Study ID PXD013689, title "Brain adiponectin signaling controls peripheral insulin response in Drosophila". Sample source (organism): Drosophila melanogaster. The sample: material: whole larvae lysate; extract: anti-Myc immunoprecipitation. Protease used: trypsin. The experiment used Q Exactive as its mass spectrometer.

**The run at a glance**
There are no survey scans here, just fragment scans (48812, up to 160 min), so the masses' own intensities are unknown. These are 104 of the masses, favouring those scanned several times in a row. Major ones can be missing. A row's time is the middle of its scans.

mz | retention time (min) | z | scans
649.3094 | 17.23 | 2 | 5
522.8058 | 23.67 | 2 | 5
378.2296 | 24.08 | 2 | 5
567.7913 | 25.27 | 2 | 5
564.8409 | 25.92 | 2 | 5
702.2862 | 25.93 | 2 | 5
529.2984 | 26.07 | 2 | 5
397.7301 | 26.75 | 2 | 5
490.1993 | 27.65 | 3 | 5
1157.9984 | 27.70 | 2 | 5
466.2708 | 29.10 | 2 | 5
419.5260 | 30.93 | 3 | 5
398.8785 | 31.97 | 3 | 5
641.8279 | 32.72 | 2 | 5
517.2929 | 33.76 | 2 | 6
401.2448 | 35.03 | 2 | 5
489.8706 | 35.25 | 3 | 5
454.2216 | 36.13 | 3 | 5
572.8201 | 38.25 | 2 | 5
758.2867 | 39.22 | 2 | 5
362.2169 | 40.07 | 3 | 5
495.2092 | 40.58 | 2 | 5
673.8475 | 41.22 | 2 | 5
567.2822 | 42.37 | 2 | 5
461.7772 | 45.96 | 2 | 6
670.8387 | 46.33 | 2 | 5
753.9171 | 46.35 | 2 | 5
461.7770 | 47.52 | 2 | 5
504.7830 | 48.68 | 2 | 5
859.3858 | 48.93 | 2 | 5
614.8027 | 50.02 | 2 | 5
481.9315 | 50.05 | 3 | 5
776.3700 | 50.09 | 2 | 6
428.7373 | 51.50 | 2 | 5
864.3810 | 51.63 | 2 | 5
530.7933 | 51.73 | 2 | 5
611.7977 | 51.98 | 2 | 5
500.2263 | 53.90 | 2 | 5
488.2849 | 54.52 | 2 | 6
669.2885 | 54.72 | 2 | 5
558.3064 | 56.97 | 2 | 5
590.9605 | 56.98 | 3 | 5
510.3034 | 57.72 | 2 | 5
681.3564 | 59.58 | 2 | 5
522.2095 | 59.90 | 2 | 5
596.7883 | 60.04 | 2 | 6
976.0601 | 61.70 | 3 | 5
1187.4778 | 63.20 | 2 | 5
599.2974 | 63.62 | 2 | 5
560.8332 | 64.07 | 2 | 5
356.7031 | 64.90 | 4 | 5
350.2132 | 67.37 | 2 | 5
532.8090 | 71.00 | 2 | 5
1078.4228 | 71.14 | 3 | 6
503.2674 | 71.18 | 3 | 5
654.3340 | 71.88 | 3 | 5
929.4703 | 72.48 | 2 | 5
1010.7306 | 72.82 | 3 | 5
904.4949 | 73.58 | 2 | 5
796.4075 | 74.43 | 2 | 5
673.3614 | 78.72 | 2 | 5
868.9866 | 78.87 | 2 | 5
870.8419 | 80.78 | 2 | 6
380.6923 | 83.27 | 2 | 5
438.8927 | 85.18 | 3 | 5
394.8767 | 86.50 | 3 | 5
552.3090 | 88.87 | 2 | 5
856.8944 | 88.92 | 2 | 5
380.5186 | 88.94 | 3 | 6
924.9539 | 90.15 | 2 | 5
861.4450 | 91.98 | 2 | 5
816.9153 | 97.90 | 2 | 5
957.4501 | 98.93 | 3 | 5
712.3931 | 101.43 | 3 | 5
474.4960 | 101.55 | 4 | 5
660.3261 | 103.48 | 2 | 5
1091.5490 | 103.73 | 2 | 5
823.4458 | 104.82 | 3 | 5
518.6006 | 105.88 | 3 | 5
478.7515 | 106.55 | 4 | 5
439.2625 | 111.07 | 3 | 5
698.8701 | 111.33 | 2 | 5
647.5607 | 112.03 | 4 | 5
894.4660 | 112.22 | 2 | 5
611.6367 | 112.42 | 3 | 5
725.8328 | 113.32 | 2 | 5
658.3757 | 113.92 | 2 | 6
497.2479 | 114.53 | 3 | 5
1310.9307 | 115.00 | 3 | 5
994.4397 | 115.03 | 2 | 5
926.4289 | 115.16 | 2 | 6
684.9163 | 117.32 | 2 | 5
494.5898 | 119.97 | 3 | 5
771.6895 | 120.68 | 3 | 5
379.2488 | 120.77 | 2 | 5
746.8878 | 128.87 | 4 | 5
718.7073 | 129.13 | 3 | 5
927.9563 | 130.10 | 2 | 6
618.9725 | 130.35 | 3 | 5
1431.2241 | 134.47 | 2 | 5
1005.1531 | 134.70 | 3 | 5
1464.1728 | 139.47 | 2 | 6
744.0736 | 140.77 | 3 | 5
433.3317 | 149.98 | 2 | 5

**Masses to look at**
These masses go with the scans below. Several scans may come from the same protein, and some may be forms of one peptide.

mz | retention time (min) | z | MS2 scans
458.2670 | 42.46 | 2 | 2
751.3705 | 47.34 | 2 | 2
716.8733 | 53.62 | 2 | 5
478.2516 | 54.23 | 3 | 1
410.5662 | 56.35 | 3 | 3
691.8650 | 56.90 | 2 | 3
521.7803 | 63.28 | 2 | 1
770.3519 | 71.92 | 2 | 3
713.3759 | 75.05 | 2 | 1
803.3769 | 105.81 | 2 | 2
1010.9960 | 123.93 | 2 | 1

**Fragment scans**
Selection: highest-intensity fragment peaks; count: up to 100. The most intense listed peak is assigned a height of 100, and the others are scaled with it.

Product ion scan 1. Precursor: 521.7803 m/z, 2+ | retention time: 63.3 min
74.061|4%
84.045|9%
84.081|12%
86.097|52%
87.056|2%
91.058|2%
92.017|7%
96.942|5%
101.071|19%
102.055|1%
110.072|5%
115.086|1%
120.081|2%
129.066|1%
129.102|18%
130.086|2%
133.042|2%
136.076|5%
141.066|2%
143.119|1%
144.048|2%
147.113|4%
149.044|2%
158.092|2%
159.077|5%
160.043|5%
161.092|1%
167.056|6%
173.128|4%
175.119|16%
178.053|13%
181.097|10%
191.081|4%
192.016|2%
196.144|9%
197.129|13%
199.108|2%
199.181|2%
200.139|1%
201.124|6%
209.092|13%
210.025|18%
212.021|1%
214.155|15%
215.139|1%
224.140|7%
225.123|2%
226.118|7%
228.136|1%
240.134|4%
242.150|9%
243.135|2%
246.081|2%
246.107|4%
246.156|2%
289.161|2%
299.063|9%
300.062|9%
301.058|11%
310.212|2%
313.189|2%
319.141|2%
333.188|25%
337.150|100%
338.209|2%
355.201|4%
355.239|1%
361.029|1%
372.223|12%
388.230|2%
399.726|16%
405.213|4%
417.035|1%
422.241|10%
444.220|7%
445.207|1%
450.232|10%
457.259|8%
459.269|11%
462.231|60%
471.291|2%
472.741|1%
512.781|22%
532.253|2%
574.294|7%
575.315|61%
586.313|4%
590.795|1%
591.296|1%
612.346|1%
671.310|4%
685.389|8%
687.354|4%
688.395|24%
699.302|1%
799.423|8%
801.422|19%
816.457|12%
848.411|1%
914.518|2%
Rank 1: EPQLIESAR, probability 99%
Assignments:
b3-H2O: 337.150
y5: 575.315
y4: 462.231
imm(L/I): 86.097
y3: 333.188
y6: 688.395
imm(Q): 101.071
y1: 175.119
y7-H2O(2+): 399.726
internal QL-CO: 214.155
b2-H2O: 209.092
y7: 816.457
b4-H2O: 450.232
internal QL: 242.150
imm(E-H2O): 84.045
y7-NH3: 799.423
y8(2+): 457.259
internal PQ: 226.118
y4-H2O: 444.220
internal SA: 159.077
internal IE-H2O: 225.123
y2: 246.156
a2: 199.108
internal IE: 243.135
y1-NH3: 158.092
internal SA-H2O: 141.066
internal IE-CO: 215.139
a1: 102.055
y4-NH3: 445.207

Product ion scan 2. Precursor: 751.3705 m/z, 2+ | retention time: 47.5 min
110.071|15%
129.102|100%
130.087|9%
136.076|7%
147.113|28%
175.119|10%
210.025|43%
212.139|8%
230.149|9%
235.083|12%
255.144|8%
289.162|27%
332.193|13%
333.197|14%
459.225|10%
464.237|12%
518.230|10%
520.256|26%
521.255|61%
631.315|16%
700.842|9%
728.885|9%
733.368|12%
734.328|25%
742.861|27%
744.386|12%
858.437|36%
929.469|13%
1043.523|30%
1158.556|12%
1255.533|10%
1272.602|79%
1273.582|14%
Rank 1: TKNDNANLLNDNR, probability 99%
Assignments:
y11: 1272.602
y7: 858.437
y9: 1043.523
precursor-NH3(2+): 742.861
y2: 289.162
y5: 631.315
y8: 929.469
y10: 1158.556
y6: 744.386
b4: 459.225
y4: 518.230
y1: 175.119
y12(2+): 700.842
b2: 230.149
b2-H2O: 212.139

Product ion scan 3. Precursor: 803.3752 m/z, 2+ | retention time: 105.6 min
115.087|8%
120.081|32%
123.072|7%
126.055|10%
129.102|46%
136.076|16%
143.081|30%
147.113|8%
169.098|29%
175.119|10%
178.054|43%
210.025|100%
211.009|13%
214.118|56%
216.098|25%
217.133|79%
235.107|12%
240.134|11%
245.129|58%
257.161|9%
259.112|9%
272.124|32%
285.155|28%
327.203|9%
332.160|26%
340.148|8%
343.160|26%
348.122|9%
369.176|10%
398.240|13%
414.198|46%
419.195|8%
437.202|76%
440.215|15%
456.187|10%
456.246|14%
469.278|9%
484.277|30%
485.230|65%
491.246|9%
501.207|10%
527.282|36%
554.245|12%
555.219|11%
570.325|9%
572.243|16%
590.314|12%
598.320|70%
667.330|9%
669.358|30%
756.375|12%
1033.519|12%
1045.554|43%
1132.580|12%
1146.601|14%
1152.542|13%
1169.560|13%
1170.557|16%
Rank 1: AAAAEALASQGNNPFSS, probability 99%
Assignments:
y4: 437.202
b7: 598.320
b6: 485.230
b3: 214.118
b5: 414.198
imm(F): 120.081
internal AAE: 272.124
b2: 143.081
b8: 669.358
b4: 285.155
internal AAAE: 343.160
internal PFS: 332.160
b13+i: 1170.557
b13: 1169.560
b13-NH3: 1152.542
b9: 756.375
a4: 257.161
a7: 570.325
y4-H2O: 419.195
a2: 115.087
y3: 340.148

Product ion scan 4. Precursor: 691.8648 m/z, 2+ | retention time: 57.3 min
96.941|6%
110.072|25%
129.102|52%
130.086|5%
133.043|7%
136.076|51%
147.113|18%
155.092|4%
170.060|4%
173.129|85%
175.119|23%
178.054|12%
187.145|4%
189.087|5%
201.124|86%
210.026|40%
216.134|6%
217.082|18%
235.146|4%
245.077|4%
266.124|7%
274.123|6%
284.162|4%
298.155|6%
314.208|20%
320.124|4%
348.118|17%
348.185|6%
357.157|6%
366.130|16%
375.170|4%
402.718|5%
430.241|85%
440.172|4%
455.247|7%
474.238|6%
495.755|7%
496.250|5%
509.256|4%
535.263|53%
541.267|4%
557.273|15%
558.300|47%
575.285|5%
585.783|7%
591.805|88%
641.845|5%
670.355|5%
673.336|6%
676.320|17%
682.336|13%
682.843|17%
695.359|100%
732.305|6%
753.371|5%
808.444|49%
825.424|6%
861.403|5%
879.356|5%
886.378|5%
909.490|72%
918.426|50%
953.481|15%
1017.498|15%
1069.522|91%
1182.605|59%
Rank 1: TVIC[+57.0215]TIHQPSAR, probability 99%
Assignments:
y6: 695.359
y9: 1069.522
y10(2+): 591.805
b2: 201.124
a2: 173.129
y4: 430.241
y8: 909.490
y10: 1182.605
y9(2+): 535.263
y7: 808.444
y5: 558.300
imm(H): 110.072
y1: 175.119
b3: 314.208
b5-H2O: 557.273
b8: 953.481
y8(2+): 455.247
internal HQ: 266.124
imm(C(cam)): 133.043
b7: 825.424
internal IC[+57.0215]T-H2O: 357.157
y6(2+): 348.185
b4: 474.238
internal IC[+57.0215]: 274.123
b6-H2O: 670.355
b5: 575.285
y5-NH3: 541.267
internal IC[+57.0215]T: 375.170

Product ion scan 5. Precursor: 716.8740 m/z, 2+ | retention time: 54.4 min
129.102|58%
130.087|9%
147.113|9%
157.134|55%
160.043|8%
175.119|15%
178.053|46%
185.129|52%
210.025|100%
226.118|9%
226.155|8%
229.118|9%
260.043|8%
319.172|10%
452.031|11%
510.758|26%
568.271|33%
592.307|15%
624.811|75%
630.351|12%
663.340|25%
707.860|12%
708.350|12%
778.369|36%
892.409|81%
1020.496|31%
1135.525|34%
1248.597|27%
Rank 1: AILDKNDASSVSGR, probability 99%
Assignments:
y9: 892.409
y12(2+): 624.811
a2: 157.134
b2: 185.129
y8: 778.369
y11: 1135.525
y11(2+): 568.271
y10: 1020.496
y12: 1248.597
y10(2+): 510.758
y7: 663.340
y6: 592.307
y1: 175.119
precursor-H2O(2+): 707.860
precursor-NH3(2+): 708.350
y3: 319.172
internal LD: 229.118

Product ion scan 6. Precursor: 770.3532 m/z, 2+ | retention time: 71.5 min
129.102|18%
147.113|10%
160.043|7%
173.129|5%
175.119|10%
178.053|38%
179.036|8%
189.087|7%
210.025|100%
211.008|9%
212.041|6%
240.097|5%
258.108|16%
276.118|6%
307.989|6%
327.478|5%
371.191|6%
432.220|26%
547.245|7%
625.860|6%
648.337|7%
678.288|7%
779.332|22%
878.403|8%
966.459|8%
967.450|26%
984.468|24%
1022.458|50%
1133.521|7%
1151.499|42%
Rank 1: TSSIEGSVTMN[+0.9840]GAER, probability 99%
Assignments:
y10: 1022.458
y11: 1151.499
y4: 432.220
y7: 779.332
b3-H2O: 258.108
y1: 175.119
y8: 878.403
b2: 189.087
y6: 678.288
y5: 547.245
b3: 276.118
b4-H2O: 371.191

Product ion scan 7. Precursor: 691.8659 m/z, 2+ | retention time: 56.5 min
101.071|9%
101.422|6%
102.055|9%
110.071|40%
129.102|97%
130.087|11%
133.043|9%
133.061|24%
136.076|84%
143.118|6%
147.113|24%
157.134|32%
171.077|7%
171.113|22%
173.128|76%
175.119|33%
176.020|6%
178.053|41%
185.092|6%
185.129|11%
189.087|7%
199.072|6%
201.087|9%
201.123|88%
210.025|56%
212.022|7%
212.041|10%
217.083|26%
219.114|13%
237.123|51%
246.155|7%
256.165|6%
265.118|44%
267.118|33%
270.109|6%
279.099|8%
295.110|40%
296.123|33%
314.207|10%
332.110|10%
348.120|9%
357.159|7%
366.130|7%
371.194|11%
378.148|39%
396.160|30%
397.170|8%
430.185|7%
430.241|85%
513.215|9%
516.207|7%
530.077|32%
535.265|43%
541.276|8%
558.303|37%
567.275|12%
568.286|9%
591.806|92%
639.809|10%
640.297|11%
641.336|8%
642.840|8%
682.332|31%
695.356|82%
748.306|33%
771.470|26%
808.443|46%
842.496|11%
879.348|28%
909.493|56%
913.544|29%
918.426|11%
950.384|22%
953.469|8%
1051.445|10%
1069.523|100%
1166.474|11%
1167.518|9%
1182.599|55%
The same precursor as scan 4. The peaks in common include scan 4's y5, y6, y7, y8, y9, y9(2+), y10 and y10(2+).
Rank 1: TVIC[+57.0215]TIHQPSAR, probability 99%
Assignments:
y9: 1069.523
y10(2+): 591.806
b2: 201.123
y4: 430.241
y6: 695.356
a2: 173.128
y8: 909.493
y10: 1182.599
y7: 808.443
y9(2+): 535.265
imm(H): 110.071
y5: 558.303
y1: 175.119
b3: 314.207
imm(Q): 101.071
imm(C(cam)): 133.043
y11(2+): 641.336
y5-NH3: 541.276
y2: 246.155
internal PS: 185.092

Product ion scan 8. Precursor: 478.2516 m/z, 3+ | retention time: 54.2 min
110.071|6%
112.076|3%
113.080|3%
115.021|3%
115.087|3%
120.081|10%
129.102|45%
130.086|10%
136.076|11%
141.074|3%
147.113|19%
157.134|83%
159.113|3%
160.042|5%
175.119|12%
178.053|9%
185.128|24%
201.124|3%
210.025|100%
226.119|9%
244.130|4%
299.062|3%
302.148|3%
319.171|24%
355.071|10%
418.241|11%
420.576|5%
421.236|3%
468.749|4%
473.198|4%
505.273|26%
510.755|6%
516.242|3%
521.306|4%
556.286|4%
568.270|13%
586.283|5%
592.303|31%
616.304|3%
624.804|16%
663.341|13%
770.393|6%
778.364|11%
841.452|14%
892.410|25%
Same neutral mass as scan 5, in a different charge state and at about the same time. Recurring here: scan 5's y3, y6, y7, y8, y9, y10(2+), y11(2+) and y12(2+).
Rank 1: AILDKNDASSVSGR, probability 99%
Assignments:
a2: 157.134
y6: 592.303
y5: 505.273
y9: 892.410
y3: 319.171
b2: 185.128
y12(2+): 624.804
b8: 841.452
y7: 663.341
y11(2+): 568.270
y1: 175.119
y8: 778.364
y4: 418.241
b7: 770.393
y10(2+): 510.755
internal DK: 244.130
internal DKND: 473.198
y3-NH3: 302.148
y12-NH3(2+): 616.304

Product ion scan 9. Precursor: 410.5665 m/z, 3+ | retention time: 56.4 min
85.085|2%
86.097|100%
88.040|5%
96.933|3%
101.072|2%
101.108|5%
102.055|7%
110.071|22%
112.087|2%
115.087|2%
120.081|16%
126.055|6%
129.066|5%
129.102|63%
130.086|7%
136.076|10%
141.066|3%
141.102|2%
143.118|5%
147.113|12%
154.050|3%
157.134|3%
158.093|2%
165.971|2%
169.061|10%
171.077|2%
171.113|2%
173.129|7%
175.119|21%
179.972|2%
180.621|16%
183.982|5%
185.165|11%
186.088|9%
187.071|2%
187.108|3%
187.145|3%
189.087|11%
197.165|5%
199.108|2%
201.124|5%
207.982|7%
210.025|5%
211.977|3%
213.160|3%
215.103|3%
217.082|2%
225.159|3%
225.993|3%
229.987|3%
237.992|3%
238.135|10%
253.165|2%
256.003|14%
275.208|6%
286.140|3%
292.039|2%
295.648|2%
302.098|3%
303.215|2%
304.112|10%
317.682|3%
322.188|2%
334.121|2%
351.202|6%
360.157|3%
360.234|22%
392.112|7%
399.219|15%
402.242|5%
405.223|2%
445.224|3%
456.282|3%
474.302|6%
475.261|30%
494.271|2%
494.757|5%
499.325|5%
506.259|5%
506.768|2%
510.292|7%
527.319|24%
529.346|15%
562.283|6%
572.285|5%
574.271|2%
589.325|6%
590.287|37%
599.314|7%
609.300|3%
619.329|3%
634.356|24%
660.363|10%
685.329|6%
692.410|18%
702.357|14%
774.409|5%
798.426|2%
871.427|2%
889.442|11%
Rank 1: KLVDAIDN[+0.9840]GKR, probability 99%
Assignments:
imm(L/I): 86.097
y5: 590.287
y4: 475.261
b5: 527.319
y3: 360.234
y1: 175.119
y3(2+): 180.621
y8: 889.442
y4(2+): 238.135
b5-NH3: 510.292
a5: 499.325
y5-H2O: 572.285
imm(D): 88.040
a1: 101.108
y7: 774.409
y9(2+): 494.757
b4: 456.282
y8(2+): 445.224
b2-NH3: 225.159
internal VDA: 286.140
y5(2+): 295.648
y1-NH3: 158.093
imm(R-NH3): 112.087
y8-H2O: 871.427
y2: 303.215

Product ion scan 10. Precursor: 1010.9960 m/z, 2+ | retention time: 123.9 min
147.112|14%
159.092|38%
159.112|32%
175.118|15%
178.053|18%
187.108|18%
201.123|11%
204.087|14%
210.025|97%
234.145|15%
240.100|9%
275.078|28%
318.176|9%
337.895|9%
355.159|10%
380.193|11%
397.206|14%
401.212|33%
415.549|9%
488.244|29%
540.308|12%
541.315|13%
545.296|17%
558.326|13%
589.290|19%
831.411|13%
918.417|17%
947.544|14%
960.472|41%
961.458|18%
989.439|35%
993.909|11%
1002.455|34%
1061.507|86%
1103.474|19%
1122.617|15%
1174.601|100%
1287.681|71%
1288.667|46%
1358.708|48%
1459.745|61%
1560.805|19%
Rank 1: SVNC[+57.0215]TTALLTEEITSPER, probability 99%
Assignments:
y10: 1174.601
y9: 1061.507
y11: 1287.681
y13: 1459.745
y12: 1358.708
b9: 960.472
y3: 401.212
a2: 159.112
y4: 488.244
internal NC[+57.0215]: 275.078
y5: 589.290
y14: 1560.805
b2: 187.108
y1: 175.118
y7: 831.411

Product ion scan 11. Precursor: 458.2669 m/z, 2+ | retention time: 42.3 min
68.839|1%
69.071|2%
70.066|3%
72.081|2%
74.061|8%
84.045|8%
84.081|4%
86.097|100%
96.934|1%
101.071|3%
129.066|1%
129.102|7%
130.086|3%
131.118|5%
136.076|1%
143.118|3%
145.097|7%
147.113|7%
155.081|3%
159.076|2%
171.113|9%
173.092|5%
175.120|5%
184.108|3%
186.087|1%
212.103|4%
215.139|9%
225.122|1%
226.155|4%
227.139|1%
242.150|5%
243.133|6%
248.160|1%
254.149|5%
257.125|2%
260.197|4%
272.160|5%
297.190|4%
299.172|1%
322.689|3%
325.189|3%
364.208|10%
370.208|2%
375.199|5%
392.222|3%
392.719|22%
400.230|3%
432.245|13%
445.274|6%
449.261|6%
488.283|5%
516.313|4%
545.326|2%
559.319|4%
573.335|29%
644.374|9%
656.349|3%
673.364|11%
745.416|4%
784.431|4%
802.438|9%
Rank 1: LGTAGAGQLK, probability 99%
Assignments:
imm(L/I): 86.097
y6: 573.335
y9-H2O(2+): 392.719
y8-H2O(2+): 364.208
y7: 644.374
y9: 802.438
b2: 171.113
imm(T): 74.061
imm(Q-NH3): 84.045
y1-H2O: 129.102
y1: 147.113
internal TA-CO: 145.097
precursor-H2O(2+): 449.261
y4: 445.274
internal QL: 242.150
b3-H2O: 254.149
internal TA: 173.092
b3: 272.160
y2: 260.197
y5: 516.313
y9-H2O: 784.431
imm(K-NH3): 84.081
y8: 745.416
a2: 143.118
internal TA-H2O: 155.081
y7(2+): 322.689
b4-H2O: 325.189
imm(Q): 101.071
y1-NH3: 130.086
internal GT: 159.076
internal AGQ: 257.125
internal AGQL: 370.208
internal GQ: 186.087
internal GQL: 299.172
internal AG: 129.066
Another precursor seems to contribute: IENAIAER, charge 2, m/z 458.25; its peaks: y1 175.120, b2 243.133, y3 375.199, y4 488.283, y5 559.319, y6 673.364

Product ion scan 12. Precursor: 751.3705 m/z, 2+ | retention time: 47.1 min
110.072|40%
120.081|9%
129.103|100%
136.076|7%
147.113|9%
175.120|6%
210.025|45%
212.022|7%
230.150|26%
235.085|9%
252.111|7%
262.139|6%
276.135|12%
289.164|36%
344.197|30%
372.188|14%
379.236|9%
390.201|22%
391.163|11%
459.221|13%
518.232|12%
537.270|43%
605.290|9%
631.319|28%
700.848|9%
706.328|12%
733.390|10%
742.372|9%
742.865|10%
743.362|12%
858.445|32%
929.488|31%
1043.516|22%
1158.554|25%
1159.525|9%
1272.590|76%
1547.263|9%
Same precursor as scan 2 and at about the same time. The peaks in common include that scan's y4, y5, y7, y8, y9, y10, y11 and y12(2+).
Rank 1: TKNDNANLLNDNR, probability 99%
Assignments:
y11: 1272.590
y2: 289.164
y7: 858.445
y8: 929.488
b3: 344.197
y5: 631.319
b2: 230.150
y10: 1158.554
y9: 1043.516
b4: 459.221
y4: 518.232
precursor-NH3(2+)+i: 743.362
precursor-NH3(2+): 742.865
precursor-H2O(2+): 742.372
y12(2+): 700.848
y1: 175.120

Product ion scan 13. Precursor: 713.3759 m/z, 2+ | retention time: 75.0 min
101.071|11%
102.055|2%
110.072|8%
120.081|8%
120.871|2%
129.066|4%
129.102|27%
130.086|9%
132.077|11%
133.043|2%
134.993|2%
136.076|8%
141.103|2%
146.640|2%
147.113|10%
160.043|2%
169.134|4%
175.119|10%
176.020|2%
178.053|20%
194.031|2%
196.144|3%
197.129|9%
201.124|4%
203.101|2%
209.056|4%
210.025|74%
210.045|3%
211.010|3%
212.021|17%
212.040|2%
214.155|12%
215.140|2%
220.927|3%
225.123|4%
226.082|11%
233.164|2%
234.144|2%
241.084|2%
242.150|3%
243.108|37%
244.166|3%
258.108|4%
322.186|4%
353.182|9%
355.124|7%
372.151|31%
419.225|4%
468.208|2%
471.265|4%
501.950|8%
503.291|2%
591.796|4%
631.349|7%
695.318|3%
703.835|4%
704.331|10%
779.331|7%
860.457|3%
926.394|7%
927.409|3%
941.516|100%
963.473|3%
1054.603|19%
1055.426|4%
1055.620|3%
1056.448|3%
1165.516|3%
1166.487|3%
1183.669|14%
Rank 1: NQELPNVQVQTR, probability 99%
Assignments:
y8: 941.516
b2: 243.108
b3: 372.151
y9: 1054.603
b2-NH3: 226.082
imm(Q): 101.071
y1: 175.119
b3-NH3: 355.124
y5: 631.349
y8(2+): 471.265
imm(E): 102.055
b4-NH3: 468.208
y4: 503.291

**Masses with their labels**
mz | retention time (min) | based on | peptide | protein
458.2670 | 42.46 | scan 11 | LGTAGAGQLK | Uncharacterized protein, isoform B (Q9VPJ9)
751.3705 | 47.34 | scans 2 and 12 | TKNDNANLLNDNR | Uncharacterized protein, isoform B (Q9VPJ9)
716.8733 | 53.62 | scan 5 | AILDKNDASSVSGR | Uncharacterized protein, isoform B (Q9VPJ9)
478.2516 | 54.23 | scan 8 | AILDKNDASSVSGR | Uncharacterized protein, isoform B (Q9VPJ9)
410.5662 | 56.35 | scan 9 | KLVDAIDN[+0.9840]GKR | Uncharacterized protein, isoform B (Q9VPJ9)
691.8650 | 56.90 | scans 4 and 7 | TVIC[+57.0215]TIHQPSAR | Uncharacterized protein, isoform B (Q9VPJ9)
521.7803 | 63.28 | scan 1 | EPQLIESAR | Non3
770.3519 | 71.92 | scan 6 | TSSIEGSVTMN[+0.9840]GAER | Uncharacterized protein, isoform B (Q9VPJ9)
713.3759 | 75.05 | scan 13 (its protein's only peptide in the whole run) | NQELPNVQVQTR | CG6550 (rests on one peptide)
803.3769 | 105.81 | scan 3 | AAAAEALASQGNNPFSS | Non3
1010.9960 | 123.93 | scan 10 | SVNC[+57.0215]TTALLTEEITSPER | Uncharacterized protein, isoform B (Q9VPJ9)

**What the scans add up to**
- Scans 1 and 3: 2 peptides of Ribosome production factor 2 homolog (Non3, Q9VEB3). These scans cover residues 22-30 and 304-320 of its 320 residues.
- Scans 2, 4, 5, 6, 7, 8, 9, 10, 11 and 12: 7 peptides of Uncharacterized protein, isoform B (CK02656, Q9VPJ9). These scans cover residues 2-24, 102-116, 236-247, 307-317, 342-355 and 401-418 of its 698 residues.